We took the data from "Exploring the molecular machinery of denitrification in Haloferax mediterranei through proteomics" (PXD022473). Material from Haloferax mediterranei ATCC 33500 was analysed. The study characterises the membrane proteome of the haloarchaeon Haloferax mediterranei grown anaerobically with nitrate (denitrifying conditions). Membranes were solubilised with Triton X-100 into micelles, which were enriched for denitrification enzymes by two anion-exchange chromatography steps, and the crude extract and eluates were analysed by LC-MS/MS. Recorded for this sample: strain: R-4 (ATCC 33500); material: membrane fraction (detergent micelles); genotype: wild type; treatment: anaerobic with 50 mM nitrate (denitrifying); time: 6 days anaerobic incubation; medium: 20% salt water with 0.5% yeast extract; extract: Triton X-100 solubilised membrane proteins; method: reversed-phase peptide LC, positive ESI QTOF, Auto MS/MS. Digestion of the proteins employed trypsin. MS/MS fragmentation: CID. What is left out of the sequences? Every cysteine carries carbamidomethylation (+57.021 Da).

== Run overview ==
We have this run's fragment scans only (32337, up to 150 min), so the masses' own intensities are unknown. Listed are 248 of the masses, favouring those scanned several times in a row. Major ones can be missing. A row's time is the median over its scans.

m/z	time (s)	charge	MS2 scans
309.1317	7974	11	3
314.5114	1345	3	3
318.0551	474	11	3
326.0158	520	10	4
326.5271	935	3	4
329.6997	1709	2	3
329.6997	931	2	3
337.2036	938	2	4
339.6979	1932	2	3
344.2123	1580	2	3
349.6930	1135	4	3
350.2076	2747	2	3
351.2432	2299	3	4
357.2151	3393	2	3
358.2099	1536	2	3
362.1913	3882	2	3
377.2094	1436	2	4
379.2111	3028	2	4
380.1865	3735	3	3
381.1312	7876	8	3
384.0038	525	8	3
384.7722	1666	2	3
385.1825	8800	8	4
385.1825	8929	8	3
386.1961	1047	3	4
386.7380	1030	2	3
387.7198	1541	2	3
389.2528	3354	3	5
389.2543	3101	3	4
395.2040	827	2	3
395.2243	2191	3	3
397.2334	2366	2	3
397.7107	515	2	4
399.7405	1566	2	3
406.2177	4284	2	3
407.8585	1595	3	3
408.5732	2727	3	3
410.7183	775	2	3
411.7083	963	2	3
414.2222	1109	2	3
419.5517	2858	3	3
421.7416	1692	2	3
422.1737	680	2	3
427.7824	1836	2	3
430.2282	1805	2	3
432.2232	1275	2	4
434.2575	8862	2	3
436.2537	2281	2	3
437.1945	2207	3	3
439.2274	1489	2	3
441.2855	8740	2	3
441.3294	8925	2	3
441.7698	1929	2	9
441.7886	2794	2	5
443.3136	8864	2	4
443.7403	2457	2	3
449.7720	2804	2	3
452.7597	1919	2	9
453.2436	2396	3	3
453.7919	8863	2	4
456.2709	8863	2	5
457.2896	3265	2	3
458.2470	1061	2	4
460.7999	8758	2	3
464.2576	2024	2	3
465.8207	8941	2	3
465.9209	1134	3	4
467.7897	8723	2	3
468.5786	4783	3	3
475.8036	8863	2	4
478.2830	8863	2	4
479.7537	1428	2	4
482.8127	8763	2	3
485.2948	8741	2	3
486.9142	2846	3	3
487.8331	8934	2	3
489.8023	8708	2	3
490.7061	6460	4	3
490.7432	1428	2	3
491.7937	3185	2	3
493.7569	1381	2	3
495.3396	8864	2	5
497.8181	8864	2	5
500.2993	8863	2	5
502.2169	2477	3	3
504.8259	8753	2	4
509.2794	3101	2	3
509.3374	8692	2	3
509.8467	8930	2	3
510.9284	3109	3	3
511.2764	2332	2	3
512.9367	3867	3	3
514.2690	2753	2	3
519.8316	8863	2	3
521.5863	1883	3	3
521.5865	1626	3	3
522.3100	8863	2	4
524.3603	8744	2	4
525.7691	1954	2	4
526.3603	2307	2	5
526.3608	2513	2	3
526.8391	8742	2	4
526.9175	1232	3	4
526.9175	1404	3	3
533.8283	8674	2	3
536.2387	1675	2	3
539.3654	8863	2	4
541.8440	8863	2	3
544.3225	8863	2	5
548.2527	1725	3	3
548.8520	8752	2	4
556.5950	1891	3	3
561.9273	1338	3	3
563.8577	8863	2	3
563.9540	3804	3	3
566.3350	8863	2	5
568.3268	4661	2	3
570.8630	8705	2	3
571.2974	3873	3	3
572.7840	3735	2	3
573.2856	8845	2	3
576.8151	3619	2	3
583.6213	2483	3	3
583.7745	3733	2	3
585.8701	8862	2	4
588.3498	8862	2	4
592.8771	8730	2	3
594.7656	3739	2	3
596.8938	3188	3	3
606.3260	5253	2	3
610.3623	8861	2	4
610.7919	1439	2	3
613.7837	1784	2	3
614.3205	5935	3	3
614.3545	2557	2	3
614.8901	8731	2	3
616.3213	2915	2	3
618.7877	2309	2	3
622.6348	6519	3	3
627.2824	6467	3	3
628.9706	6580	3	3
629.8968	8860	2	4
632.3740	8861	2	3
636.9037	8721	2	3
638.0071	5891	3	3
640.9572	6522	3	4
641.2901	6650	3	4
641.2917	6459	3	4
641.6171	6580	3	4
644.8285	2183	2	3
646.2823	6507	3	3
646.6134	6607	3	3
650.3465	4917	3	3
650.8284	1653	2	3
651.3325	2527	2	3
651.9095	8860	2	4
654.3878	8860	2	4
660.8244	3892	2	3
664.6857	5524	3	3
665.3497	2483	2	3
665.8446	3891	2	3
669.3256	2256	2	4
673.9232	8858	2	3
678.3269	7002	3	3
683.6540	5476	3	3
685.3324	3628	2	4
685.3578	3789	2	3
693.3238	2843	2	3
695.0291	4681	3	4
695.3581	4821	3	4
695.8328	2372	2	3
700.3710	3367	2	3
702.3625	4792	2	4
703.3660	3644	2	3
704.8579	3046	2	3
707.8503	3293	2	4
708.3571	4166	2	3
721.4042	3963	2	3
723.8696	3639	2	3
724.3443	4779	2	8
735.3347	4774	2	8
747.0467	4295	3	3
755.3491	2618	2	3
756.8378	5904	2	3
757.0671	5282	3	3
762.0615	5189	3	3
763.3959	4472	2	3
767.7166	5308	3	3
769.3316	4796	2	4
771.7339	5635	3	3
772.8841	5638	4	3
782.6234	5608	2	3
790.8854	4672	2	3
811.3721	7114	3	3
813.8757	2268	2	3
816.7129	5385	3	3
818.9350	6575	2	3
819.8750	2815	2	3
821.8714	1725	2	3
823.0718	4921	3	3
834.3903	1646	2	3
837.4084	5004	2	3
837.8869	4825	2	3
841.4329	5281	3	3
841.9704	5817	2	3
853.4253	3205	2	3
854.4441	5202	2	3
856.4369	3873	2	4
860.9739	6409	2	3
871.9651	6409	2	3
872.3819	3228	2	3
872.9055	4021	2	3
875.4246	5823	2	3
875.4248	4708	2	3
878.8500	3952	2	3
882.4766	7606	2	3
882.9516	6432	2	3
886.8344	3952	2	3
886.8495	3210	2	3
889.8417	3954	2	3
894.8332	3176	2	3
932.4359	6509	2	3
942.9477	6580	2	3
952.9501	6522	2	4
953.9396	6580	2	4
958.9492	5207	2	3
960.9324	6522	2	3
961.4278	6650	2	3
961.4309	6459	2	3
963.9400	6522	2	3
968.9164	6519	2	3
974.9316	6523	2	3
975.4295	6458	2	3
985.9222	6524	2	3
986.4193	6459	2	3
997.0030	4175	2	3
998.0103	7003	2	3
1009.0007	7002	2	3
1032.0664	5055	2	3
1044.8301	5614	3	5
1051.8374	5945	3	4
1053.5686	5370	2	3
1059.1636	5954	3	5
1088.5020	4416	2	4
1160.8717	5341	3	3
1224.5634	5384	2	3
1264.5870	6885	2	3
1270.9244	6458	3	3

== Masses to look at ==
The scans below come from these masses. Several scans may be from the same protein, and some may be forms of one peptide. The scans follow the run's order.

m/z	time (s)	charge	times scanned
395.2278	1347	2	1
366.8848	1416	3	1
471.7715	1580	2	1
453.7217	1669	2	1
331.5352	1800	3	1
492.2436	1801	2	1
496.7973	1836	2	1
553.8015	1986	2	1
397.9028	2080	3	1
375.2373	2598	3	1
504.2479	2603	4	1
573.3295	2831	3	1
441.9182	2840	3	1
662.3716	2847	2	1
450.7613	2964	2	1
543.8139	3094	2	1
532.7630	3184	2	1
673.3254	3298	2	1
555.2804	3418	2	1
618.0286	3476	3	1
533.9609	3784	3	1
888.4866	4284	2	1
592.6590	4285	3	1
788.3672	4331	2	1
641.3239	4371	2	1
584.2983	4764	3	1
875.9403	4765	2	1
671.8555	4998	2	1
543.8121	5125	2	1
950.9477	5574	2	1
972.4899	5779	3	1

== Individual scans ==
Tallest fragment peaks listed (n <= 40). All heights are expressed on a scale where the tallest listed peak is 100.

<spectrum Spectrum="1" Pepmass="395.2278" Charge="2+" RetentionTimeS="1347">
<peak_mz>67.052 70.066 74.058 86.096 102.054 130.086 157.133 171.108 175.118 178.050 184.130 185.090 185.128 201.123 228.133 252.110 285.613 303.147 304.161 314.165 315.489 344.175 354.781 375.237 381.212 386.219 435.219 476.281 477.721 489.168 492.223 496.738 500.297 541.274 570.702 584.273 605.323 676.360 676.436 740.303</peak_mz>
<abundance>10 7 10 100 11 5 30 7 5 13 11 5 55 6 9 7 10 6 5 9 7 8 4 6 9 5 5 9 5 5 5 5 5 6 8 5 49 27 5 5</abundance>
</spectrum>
Best hit: LAETLSR [confident, 99%]
Protein: Amino acid permease (cat2, I3R9Y6)
What each peak is: 74.058 immonium T, 86.096 immonium L/I, 102.054 immonium E, 157.133 a2+, 175.118 y1+, 185.128 b2+, 201.123 int LS, 375.237 y3+, 386.219 p-H2O++, 476.281 y4+, 605.323 y5+, 676.360 y6+

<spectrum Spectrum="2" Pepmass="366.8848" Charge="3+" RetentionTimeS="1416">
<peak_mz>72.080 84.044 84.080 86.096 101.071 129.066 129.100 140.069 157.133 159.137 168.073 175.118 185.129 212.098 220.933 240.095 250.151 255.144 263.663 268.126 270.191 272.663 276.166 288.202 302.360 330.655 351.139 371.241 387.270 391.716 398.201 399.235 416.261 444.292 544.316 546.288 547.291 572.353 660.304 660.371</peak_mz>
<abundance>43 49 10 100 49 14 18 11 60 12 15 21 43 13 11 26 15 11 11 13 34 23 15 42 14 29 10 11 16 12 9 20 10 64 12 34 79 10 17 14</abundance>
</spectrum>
Best hit: RLEQQGVLR [confident, 99%]
Protein: Methionine aminopeptidase (map, I3R7T6)
What each peak is: 72.080 immonium V, 84.044 immonium E-H2O, 86.096 immonium L/I, 101.071 immonium Q, 175.118 y1+, 255.144 b4-H2O++, 270.191 b2+, 288.202 y2+, 371.241 a3+, 387.270 y3+, 399.235 b3+, 444.292 y4+, 572.353 y5+

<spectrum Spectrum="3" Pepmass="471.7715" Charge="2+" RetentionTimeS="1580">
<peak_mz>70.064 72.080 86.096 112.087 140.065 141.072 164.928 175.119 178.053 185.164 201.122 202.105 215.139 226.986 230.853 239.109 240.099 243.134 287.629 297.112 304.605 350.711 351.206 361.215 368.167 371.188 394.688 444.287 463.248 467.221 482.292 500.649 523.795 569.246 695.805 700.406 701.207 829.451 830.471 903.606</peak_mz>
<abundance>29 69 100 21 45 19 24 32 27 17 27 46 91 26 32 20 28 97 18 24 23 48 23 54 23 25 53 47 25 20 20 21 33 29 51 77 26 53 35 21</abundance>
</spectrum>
Relative to scan 2, the neutral mass is about 156.10 Da lighter. The peaks in common include scan 2's y1+ and y4+. Moved by the same mass: that scan's b3+ to 243.134 (b2+ here).
Best hit: LEQQGVLR [confident, 99%]
Protein: Methionine aminopeptidase (map, I3R7T6)
What each peak is: 72.080 immonium V, 86.096 immonium L/I, 112.087 immonium R-NH3, 175.119 y1+, 215.139 a2+, 243.134 b2+, 350.711 y6++, 371.188 b3+, 444.287 y4+, 700.406 y6+, 829.451 y7+

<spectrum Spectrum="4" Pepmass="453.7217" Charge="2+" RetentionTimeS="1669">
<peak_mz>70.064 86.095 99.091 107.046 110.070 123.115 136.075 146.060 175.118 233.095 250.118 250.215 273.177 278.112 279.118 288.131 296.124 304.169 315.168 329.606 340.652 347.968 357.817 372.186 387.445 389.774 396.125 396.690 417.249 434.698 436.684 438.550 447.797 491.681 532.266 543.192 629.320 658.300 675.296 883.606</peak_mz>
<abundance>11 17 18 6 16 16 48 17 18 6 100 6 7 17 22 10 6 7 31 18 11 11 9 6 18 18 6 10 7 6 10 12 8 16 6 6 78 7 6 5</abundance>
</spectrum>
Best hit: NYPDIER [possible, 60%] / anything else [possible, 40%]
Protein: Amino acid permease (cat2, I3R9Y6), if the peptide is right
What each peak is: 70.064 immonium P, 86.095 immonium L/I, 136.075 immonium Y, 175.118 y1+, 250.118 a2+, 278.112 b2+, 315.168 y5++, 396.690 y6++, 417.249 y3+, 532.266 y4+, 629.320 y5+

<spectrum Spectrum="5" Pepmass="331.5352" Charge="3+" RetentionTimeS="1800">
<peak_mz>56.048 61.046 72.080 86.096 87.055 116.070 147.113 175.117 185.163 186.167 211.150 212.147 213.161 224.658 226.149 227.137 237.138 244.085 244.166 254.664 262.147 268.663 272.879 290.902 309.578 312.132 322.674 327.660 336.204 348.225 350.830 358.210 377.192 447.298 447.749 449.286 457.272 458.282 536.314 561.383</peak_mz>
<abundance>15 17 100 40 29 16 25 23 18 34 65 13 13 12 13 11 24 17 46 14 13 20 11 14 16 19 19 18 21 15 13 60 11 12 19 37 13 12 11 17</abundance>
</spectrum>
Best hit: VHVISVNPK [confident, 99%]
Protein: Amino acid permease (cat2, I3R9Y6)
What each peak is: 72.080 immonium V, 86.096 immonium L/I, 87.055 immonium N, 147.113 y1+, 213.161 int VI, 227.137 y2-NH3+, 237.138 b2+, 244.166 y2+, 268.663 b5++, 336.204 b3+, 358.210 y3+, 449.286 b4+, 457.272 y4+, 536.314 b5+

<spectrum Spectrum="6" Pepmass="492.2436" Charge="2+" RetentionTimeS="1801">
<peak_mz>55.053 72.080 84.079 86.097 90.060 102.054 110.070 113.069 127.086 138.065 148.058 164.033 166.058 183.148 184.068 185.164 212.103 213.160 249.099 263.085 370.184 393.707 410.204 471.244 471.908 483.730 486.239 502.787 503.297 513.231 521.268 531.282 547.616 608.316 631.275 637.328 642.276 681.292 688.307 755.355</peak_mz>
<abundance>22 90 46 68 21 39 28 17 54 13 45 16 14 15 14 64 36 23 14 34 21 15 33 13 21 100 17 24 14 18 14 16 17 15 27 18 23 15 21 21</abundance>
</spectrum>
Best hit: no reliable match

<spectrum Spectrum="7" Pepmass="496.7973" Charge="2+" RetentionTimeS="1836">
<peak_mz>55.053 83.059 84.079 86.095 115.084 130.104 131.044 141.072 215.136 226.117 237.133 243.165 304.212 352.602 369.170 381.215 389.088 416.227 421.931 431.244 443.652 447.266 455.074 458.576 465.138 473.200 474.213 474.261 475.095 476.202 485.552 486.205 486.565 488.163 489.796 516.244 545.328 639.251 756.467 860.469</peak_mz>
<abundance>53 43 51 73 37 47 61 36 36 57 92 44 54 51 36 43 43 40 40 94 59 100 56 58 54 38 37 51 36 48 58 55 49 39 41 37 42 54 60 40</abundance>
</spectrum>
Best hit: VHVISVNPK [probable, 90%]
Protein: Amino acid permease (cat2, I3R9Y6)
What each peak is: 86.095 immonium L/I, 237.133 b2+, 447.266 y8++, 756.467 y7+

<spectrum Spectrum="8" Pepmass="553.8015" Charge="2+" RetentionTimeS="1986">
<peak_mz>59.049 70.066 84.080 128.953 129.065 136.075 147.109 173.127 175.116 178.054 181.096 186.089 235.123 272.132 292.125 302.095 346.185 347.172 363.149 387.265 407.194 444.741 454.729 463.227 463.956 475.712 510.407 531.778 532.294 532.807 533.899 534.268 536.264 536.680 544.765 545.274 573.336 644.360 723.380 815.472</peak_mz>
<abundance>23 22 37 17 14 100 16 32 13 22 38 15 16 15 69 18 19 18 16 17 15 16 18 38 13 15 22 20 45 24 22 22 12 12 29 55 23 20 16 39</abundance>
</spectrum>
Best hit: YQK[Carbamyl]AGEVLR [probable, 90%]
Protein: Methionine aminopeptidase (map, I3R7T6)
What each peak is: 136.075 immonium Y, 175.116 y1+, 292.125 b2+, 387.265 y3+, 463.227 b3+, 534.268 b4+, 545.274 p-NH3++, 573.336 y5+, 644.360 y6+, 815.472 y7+

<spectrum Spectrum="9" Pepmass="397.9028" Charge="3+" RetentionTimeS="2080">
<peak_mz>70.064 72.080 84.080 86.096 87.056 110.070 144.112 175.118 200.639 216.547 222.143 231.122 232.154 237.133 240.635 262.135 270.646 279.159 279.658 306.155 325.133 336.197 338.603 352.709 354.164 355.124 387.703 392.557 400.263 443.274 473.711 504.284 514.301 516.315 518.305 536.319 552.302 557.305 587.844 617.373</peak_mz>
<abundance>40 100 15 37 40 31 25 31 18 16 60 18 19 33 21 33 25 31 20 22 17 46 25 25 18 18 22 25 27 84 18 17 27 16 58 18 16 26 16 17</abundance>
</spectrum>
Against scan 5, the neutral mass is about 199.10 Da heavier. Recurring here: that scan's b2+, b3+ and b5+. Shifted by that mass: that scan's y2+ to 443.274 (y3+ here), y3+ to 557.305 (y4+ here).
Best hit: VHVISVNPK[Carbamyl]R [probable, 90%]
Protein: Amino acid permease (cat2, I3R9Y6)
What each peak is: 70.064 immonium P, 72.080 immonium V, 86.096 immonium L/I, 87.056 immonium N, 110.070 immonium H, 175.118 y1+, 222.143 y3++, 237.133 b2+, 270.646 y4-NH3++, 279.159 y4++, 336.197 b3+, 443.274 y3+, 518.305 b5-H2O+, 536.319 b5+, 557.305 y4+, 617.373 b6-H2O+

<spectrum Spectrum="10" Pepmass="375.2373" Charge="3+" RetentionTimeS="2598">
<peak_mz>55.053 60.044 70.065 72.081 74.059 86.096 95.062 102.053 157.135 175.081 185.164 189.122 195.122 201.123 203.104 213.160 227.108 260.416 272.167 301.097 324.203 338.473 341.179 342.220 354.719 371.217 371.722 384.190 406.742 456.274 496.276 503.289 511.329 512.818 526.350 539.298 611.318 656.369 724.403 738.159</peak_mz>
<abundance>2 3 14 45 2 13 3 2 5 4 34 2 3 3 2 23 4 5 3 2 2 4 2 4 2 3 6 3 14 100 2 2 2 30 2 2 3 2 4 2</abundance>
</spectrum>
Best hit: VLVALARPER [probable, 90%]
Protein: Amino acid permease (cat2, I3R9Y6)
What each peak is: 70.065 immonium P, 72.081 immonium V, 86.096 immonium L/I, 102.053 immonium E, 185.164 a2+, 213.160 b2+, 371.217 y6++, 384.190 y3-NH3+, 406.742 y7++, 456.274 y8++, 512.818 y9++, 539.298 y4-H2O+, 611.318 y5-NH3+, 724.403 y6-NH3+

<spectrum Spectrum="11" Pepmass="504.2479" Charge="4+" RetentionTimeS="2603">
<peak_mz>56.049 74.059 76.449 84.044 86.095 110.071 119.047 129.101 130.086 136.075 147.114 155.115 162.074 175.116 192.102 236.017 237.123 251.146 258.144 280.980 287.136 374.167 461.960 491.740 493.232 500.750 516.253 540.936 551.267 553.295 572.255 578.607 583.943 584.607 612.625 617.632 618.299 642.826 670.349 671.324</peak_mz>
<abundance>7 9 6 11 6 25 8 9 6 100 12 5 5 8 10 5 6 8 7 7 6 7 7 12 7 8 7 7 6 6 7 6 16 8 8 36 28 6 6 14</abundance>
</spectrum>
Best hit: YTDNVHGLDQSIHQMQK [probable, 90%]
Protein: Methyltransferase domain-containing protein (menG, I3R1C4)
What each peak is: 74.059 immonium T, 84.044 immonium Q-NH3, 86.095 immonium L/I, 110.071 immonium H, 129.101 y1-H2O+, 130.086 y1-NH3+, 136.075 immonium Y, 147.114 y1+, 237.123 a2+, 258.144 y2-NH3+, 491.740 y8-NH3++, 572.255 b10++, 583.943 y15+++, 617.632 y16+++, 642.826 y11++, 671.324 y5+

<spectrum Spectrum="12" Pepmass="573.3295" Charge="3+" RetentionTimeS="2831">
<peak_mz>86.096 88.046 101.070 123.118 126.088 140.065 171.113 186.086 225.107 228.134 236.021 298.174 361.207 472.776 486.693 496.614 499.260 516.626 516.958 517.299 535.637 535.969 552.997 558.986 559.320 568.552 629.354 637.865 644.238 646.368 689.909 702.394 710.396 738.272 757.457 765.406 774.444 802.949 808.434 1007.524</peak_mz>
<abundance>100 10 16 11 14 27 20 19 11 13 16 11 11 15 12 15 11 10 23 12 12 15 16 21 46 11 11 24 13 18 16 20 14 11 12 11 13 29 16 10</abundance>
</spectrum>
Best hit: unidentified

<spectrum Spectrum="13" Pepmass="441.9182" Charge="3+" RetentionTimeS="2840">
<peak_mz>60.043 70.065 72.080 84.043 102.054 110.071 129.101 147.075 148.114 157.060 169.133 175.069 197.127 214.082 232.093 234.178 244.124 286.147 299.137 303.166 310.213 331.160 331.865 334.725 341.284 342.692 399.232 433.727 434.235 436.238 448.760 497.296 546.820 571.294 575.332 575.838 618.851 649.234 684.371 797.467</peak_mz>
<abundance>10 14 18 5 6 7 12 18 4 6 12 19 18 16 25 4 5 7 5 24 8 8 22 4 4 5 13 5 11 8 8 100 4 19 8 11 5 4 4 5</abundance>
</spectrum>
Best hit: SSGVPVLIHASTR [confident, 99%]
Protein: Amino acid permease (cat2, I3R9Y6)
What each peak is: 60.043 a1+, 70.065 immonium P, 72.080 immonium V, 110.071 immonium H, 147.075 a2+, 157.060 b2-H2O+, 169.133 int VP-CO, 175.069 b2+, 197.127 int VP, 214.082 b3-H2O+, 232.093 b3+, 286.147 y5++, 303.166 a4+, 310.213 int PVL, 331.160 b4+, 342.692 y6++, 399.232 y7++, 434.235 y4+, 436.238 p-NH3+++, 448.760 y8++, 497.296 y9++, 546.820 y10++, 571.294 y5+, 575.332 y11++, 575.838 y11++ 13C, 618.851 y12++, 684.371 y6+, 797.467 y7+

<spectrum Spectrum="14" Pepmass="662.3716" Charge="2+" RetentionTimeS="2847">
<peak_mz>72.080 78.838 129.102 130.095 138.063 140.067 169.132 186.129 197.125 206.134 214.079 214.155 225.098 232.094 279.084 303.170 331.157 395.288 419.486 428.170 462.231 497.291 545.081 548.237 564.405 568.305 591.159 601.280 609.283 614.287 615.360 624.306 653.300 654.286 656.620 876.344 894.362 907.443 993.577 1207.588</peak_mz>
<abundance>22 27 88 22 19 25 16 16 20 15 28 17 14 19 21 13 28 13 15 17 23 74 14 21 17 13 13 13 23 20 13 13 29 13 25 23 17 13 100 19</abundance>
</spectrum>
The same neutral mass as scan 13, in a different charge state and at about the same time. Recurring here: that scan's b3+, b4+ and y9++.
Best hit: SSGVPVLIHASTR [possible, 60%] / anything else [possible, 40%]
Protein: Amino acid permease (cat2, I3R9Y6), if the peptide is right
What each peak is: 72.080 immonium V, 214.079 b3-H2O+, 232.094 b3+, 331.157 b4+, 497.291 y9++, 993.577 y9+

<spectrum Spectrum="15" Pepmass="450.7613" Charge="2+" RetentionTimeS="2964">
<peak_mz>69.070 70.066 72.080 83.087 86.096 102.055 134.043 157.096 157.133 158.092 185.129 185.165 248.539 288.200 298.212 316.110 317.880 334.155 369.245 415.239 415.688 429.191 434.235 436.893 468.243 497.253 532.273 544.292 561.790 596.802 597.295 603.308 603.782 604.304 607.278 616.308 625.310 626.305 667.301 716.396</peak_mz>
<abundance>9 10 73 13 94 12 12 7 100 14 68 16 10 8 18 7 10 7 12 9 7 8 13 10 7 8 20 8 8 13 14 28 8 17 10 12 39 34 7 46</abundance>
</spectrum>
Best hit: ALLAEDLR [confident, 99%]
Protein: DNA-binding protein (HFX_0632, I3R296)
What each peak is: 86.096 immonium L/I, 102.055 immonium E, 157.133 a2+, 158.092 y1-NH3+, 185.129 b2+, 288.200 y2+, 298.212 b3+, 369.245 b4+, 415.239 y7++, 532.273 y4+, 603.308 y5+, 716.396 y6+

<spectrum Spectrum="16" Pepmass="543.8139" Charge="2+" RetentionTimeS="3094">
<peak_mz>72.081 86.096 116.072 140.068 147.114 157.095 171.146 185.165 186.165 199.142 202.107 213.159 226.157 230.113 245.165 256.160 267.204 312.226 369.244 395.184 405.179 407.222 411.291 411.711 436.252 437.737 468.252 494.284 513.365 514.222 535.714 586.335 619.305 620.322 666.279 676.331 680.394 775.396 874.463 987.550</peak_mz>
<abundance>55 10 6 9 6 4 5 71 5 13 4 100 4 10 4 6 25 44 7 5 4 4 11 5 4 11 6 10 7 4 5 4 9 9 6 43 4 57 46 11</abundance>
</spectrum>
Best hit: VLVVGPDYPK [confident, 99%]
Protein: Methyltransferase domain-containing protein (menG, I3R1C4)
What each peak is: 72.081 immonium V, 86.096 immonium L/I, 147.114 y1+, 157.095 int VG, 185.165 a2+, 199.142 int VV, 213.159 b2+, 312.226 b3+, 407.222 y3+, 411.291 b4+, 437.737 y8++, 494.284 y9++, 619.305 y5+, 676.331 y6+, 680.394 b7+, 775.396 y7+, 874.463 y8+, 987.550 y9+

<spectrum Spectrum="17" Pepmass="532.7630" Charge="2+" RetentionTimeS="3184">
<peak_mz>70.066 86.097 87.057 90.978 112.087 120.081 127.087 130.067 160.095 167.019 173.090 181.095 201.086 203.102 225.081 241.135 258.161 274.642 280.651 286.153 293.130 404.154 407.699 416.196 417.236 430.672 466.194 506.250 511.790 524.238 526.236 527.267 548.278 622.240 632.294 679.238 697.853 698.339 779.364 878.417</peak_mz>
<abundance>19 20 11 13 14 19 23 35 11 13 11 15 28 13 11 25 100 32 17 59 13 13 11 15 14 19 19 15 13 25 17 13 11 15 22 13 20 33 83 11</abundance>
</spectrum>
Best hit: WVFGSTPDR [unlikely, 30%] / anything else [likely, 70%]
Protein: Amino acid permease (cat2, I3R9Y6), if the peptide is right
What each peak is: 70.066 immonium P, 112.087 immonium R-NH3, 120.081 immonium F, 258.161 a2+, 286.153 b2+, 524.238 p-NH3++, 632.294 y6+, 779.364 y7+

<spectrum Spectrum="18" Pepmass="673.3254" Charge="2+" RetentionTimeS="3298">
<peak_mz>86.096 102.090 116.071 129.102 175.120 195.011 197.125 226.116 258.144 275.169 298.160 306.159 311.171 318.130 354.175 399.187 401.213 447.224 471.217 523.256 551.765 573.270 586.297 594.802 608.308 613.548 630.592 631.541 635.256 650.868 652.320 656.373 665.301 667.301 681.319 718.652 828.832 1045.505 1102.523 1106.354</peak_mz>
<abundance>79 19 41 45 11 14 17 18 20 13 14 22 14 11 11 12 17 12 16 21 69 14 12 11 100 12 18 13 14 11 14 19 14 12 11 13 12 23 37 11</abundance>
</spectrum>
Best hit: no confident match

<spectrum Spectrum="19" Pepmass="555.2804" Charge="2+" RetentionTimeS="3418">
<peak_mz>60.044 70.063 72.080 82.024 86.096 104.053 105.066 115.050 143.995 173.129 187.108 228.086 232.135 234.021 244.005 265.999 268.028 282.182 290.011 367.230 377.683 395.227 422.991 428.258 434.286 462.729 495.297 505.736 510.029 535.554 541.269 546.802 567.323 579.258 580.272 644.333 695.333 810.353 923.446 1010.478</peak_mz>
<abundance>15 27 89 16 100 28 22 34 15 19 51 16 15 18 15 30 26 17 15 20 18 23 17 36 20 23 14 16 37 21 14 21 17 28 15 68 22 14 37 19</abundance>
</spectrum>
Best hit: VSLDELYDR [confident, 99%]
Protein: C-terminal binding protein (serA, I3R1Y6)
What each peak is: 60.044 immonium S, 72.080 immonium V, 86.096 immonium L/I, 187.108 b2+, 282.182 b3-H2O+, 505.736 y8++, 695.333 y5+, 810.353 y6+, 923.446 y7+, 1010.478 y8+

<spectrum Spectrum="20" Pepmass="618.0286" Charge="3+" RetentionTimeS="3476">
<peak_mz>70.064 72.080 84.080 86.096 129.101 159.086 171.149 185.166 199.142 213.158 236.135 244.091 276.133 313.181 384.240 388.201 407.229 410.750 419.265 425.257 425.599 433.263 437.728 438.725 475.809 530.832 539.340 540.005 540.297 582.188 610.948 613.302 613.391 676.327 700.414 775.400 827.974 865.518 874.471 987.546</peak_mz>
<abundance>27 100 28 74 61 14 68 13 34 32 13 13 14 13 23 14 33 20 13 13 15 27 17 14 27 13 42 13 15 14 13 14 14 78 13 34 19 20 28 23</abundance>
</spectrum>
Best hit: VVKPGNK[Carbamyl]VLVVGPDYPK [unlikely, 25%] / VVK[Carbamyl]PGNKVLVVGPDYPK [unlikely, 10%] / anything else [likely, 65%]
The site of the modification is ambiguous.
Protein: Methyltransferase domain-containing protein (menG, I3R1C4), if the peptide is right
What each peak is (top candidate): 70.064 immonium P, 72.080 immonium V, 84.080 immonium K-NH3, 86.096 immonium L/I, 129.101 y1-H2O+, 171.149 a2+, 185.166 int VL-CO, 199.142 b2+, 213.158 int VL, 388.201 y7++, 407.229 y3+, 433.263 b8++, 530.832 b10-NH3++, 539.340 b10++, 676.327 y6+, 775.400 y7+, 865.518 b8+, 874.471 y8+, 987.546 y9+

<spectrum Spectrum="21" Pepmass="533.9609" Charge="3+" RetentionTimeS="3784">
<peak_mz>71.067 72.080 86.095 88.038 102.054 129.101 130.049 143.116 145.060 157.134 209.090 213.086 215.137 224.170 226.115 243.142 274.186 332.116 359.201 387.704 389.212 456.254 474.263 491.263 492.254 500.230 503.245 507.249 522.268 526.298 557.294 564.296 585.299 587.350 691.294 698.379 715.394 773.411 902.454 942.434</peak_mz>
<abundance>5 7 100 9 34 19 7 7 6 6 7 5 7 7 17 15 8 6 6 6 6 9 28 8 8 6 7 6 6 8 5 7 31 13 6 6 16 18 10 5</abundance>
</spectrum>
Best hit: unidentified

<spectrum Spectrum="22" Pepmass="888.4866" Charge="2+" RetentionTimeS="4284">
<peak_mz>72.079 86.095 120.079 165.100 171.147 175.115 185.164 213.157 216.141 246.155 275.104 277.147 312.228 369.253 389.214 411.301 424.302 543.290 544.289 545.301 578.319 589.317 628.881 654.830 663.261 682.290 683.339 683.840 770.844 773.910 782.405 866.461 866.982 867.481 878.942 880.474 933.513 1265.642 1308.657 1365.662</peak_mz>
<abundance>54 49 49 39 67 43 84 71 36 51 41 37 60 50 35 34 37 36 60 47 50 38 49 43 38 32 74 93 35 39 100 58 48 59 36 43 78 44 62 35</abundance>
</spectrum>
Best hit: VLVVGPDYPK[Carbamyl]SGVFQK [unlikely, 35%] / anything else [likely, 65%]
Protein: Methyltransferase domain-containing protein (menG, I3R1C4), if the peptide is right
What each peak is: 72.079 immonium V, 86.095 immonium L/I, 120.079 immonium F, 185.164 a2+, 213.157 b2+, 312.228 b3+, 411.301 b4+, 578.319 y5+, 654.830 y11++, 683.339 y12++, 683.840 y12++ 13C, 773.910 y14-NH3++, 782.405 y14++, 933.513 y8+, 1308.657 y11+, 1365.662 y12+

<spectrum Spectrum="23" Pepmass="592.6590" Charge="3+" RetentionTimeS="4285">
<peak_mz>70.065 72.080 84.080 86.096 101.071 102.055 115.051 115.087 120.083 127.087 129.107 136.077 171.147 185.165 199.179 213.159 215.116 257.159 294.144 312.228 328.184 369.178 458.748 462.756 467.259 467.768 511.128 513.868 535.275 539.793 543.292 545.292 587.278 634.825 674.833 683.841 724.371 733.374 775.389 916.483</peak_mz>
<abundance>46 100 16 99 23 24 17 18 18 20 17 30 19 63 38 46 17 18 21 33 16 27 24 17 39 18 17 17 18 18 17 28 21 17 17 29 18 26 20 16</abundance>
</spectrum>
Best hit: not identified

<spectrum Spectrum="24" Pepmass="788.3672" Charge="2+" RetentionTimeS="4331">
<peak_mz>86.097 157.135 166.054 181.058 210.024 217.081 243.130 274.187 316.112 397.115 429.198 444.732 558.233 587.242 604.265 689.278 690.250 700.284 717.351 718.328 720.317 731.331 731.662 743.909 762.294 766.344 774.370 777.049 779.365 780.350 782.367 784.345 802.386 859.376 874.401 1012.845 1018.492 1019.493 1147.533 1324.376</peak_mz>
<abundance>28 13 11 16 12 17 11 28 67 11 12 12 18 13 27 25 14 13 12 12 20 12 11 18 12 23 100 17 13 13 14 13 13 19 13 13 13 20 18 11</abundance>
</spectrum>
Best hit: DEALEMLGIEQGDR [confident, 99%]
Protein: Methyltransferase domain-containing protein (menG, I3R1C4)
What each peak is: 86.097 immonium L/I, 217.081 a2+, 243.130 int LE, 316.112 b3+, 429.198 b4+, 558.233 b5+, 587.242 y5-NH3+, 604.265 y5+, 689.278 b6+, 717.351 y6+, 774.370 y7+, 779.365 p-H2O++, 784.345 b7-H2O+, 859.376 b8+, 1018.492 y9+, 1147.533 y10+

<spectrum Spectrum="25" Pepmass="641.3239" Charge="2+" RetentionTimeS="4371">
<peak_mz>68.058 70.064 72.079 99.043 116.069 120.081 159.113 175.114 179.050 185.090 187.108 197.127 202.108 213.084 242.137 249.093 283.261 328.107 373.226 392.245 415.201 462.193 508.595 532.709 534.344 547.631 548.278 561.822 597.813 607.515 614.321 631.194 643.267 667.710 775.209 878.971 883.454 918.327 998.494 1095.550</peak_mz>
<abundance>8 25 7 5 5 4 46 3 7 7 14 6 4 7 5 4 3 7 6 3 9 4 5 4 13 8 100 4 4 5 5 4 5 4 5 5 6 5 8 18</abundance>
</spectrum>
Best hit: SVPDDYALVFR [probable, 90%]
Protein: DUF192 domain-containing protein (BM92_06165, M0IZT8)
What each peak is: 70.064 immonium P, 72.079 immonium V, 120.081 immonium F, 159.113 a2+, 187.108 b2+, 197.127 int VP, 534.344 y4+, 548.278 y9++, 597.813 y10++, 998.494 y8+, 1095.550 y9+

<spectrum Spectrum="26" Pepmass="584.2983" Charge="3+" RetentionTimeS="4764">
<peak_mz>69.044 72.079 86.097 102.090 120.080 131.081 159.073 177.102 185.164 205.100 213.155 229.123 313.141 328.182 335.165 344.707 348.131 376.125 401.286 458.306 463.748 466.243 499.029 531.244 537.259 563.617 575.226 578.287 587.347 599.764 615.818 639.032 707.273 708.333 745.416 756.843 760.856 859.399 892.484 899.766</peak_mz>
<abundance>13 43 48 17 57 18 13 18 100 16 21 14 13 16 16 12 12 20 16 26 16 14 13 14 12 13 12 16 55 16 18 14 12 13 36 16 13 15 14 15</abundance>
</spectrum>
Best hit: VLDVGCGTGFGTEGLLR [probable, 90%]
Protein: Methyltransferase domain-containing protein (menG, I3R1C4)
What each peak is: 72.079 immonium V, 86.097 immonium L/I, 120.080 immonium F, 185.164 a2+, 213.155 b2+, 328.182 b3+, 344.707 y6++, 376.125 int GCGT, 401.286 y3+, 458.306 y4+, 466.243 y9-H2O++, 578.287 p-H2O+++, 587.347 y5+, 745.416 y7+, 760.856 y15-H2O++, 859.399 b9+, 892.484 y8+

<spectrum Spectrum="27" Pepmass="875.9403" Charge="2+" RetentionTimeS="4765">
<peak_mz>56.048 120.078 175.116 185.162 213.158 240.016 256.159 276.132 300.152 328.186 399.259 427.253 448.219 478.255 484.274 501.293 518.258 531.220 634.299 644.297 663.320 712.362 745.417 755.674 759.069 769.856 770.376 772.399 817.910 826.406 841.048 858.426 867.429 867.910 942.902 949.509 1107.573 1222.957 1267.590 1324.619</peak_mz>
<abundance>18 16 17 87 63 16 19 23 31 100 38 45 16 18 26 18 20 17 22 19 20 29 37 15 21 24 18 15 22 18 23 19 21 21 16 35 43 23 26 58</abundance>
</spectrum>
The same neutral mass as scan 26, at another charge and at about the same time. Recurring here: that scan's b2+, b3+ and y7+.
Best hit: VLDVGCGTGFGTEGLLR [confident, 99%]
Protein: Methyltransferase domain-containing protein (menG, I3R1C4)
What each peak is: 120.078 immonium F, 175.116 y1+, 185.162 a2+, 213.158 b2+, 300.152 int EGL, 328.186 b3+, 399.259 a4+, 427.253 b4+, 484.274 b5+, 634.299 y12++, 644.297 b6+, 712.362 y14++, 745.417 y7+, 769.856 y15++, 817.910 y16-NH3++, 826.406 y16++, 867.429 p-NH3++, 949.509 y9+, 1107.573 y11+, 1267.590 y12+, 1324.619 y13+

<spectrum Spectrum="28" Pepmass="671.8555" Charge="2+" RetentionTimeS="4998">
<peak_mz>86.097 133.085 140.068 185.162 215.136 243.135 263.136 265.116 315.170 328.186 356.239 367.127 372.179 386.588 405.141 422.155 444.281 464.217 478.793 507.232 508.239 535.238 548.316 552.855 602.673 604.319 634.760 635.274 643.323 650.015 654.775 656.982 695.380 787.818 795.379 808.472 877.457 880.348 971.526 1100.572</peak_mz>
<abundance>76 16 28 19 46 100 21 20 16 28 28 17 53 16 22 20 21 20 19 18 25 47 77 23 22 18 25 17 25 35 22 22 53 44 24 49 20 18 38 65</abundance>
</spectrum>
Best hit: IEEYIFPIYR [confident, 99%]
Protein: Amino acid permease (cat2, I3R9Y6)
What each peak is: 86.097 immonium L/I, 215.136 a2+, 243.135 b2+, 372.179 b3+, 422.155 int EEY, 535.238 b4+, 548.316 y4+, 695.380 y5+, 795.379 b6+, 808.472 y6+, 971.526 y7+, 1100.572 y8+

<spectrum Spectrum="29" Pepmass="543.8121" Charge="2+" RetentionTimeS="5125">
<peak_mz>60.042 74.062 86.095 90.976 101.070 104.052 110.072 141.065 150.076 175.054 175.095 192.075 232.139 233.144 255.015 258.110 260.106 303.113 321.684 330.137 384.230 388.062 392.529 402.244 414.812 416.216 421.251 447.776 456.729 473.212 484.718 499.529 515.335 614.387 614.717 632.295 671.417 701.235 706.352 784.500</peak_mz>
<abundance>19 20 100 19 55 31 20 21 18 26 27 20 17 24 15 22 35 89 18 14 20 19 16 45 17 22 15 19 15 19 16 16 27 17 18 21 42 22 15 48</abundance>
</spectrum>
Best hit: [Carbamyl]-MQLGVIGLGR [probable, 90%]
Protein: 6-phosphogluconate dehydrogenase, NAD(+)-dependent, decarboxylating (gnd, I3R5R3)
What each peak is: 86.095 immonium L/I, 101.070 immonium Q, 104.052 immonium M, 175.054 b1+, 232.139 y2+, 303.113 b2+, 402.244 y4+, 473.212 b4+, 515.335 y5+, 614.387 y6+, 671.417 y7+, 784.500 y8+

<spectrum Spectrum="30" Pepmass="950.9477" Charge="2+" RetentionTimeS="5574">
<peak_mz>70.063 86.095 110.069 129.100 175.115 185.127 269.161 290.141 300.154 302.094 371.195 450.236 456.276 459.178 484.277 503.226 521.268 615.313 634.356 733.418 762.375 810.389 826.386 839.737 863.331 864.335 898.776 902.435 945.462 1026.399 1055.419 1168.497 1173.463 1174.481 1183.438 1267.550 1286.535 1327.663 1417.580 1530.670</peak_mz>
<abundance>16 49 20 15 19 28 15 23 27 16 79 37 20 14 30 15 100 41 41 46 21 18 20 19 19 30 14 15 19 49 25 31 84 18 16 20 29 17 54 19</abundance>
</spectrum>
Best hit: LADAIMLFYDEEEADR [probable, 90%]
Protein: Methyltransferase domain-containing protein (menG, I3R1C4)
What each peak is: 86.095 immonium L/I, 175.115 y1+, 185.127 b2+, 290.141 y2+, 300.154 b3+, 371.195 b4+, 456.276 a5+, 484.277 b5+, 615.313 b6+, 863.331 y7+, 1026.399 y8+, 1173.463 y9+, 1286.535 y10+, 1417.580 y11+, 1530.670 y12+

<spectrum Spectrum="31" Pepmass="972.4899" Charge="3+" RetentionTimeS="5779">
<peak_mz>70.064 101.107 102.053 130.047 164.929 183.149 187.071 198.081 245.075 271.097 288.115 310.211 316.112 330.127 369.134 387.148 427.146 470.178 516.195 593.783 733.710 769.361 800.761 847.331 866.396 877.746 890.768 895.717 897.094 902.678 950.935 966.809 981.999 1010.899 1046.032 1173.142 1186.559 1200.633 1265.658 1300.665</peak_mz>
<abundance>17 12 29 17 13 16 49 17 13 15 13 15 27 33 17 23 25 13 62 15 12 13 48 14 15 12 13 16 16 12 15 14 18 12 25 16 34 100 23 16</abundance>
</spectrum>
Best hit: GEEAEPLVQVLNVTHIPDQTPNEMVR [probable, 90%]
Protein: Amino acid permease (cat2, I3R9Y6)
What each peak is: 70.064 immonium P, 102.053 immonium E, 187.071 b2+, 288.115 a3+, 310.211 int PLV, 316.112 b3+, 330.127 int EEA, 369.134 b4-H2O+, 387.148 b4+, 516.195 b5+, 593.783 y10++, 769.361 y13++, 966.809 p-NH3+++, 981.999 y17++, 1046.032 y18++, 1186.559 y10+, 1200.633 y21++, 1300.665 y23++

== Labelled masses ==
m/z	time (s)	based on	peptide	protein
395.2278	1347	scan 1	LAETLSR	cat2
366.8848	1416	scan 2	RLEQQGVLR	map
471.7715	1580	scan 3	LEQQGVLR	map
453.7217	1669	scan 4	NYPDIER (uncertain)	cat2, if the peptide is right
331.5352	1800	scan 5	VHVISVNPK	cat2
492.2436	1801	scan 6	unknown	-
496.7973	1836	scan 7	VHVISVNPK	cat2
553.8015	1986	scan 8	YQK[Carbamyl]AGEVLR	map
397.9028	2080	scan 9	VHVISVNPK[Carbamyl]R	cat2
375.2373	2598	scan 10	VLVALARPER	cat2
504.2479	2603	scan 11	YTDNVHGLDQSIHQMQK	menG
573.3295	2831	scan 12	unknown	-
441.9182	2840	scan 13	SSGVPVLIHASTR	cat2
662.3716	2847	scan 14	SSGVPVLIHASTR (uncertain)	cat2, if the peptide is right
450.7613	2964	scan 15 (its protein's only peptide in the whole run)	ALLAEDLR	DNA-binding protein (I3R296) (rests on one peptide)
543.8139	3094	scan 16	VLVVGPDYPK	menG
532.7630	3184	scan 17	WVFGSTPDR (only a guess)	cat2, if the peptide is right
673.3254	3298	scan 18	unknown	-
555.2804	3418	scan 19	VSLDELYDR	serA
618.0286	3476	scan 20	VVKPGNK[Carbamyl]VLVVGPDYPK (only a guess)	menG, if the peptide is right
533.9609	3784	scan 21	unknown	-
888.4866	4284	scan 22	VLVVGPDYPK[Carbamyl]SGVFQK (only a guess)	menG, if the peptide is right
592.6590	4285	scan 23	unknown	-
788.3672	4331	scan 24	DEALEMLGIEQGDR	menG
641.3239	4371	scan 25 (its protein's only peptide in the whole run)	SVPDDYALVFR	DUF192 domain-containing protein (M0IZT8) (rests on one peptide)
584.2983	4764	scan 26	VLDVGCGTGFGTEGLLR	menG
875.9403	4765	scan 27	VLDVGCGTGFGTEGLLR	menG
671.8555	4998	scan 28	IEEYIFPIYR	cat2
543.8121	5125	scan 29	[Carbamyl]-MQLGVIGLGR	gnd
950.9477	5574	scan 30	LADAIMLFYDEEEADR	menG
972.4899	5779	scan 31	GEEAEPLVQVLNVTHIPDQTPNEMVR	cat2

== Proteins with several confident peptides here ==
- Scans 1, 5, 7, 9, 10, 13, 28 and 31: 7 peptides of Amino acid permease (cat2, I3R9Y6). These scans cover residues 487-496, 503-535, 649-658, 731-743 and 749-758 of its 781 residues. Scans 4, 14 and 17 may belong here too.
- Scans 2, 3 and 8: 3 peptides of Methionine aminopeptidase (map, I3R7T6). These scans cover residues 14-22 and 256-264 of its 296 residues.
- Scans 11, 16, 24, 26, 27 and 30: 5 peptides of Methyltransferase domain-containing protein (menG, I3R1C4). These scans cover residues 35-82, 142-151 and 158-173 of its 208 residues. Scans 20 and 22 may belong here too.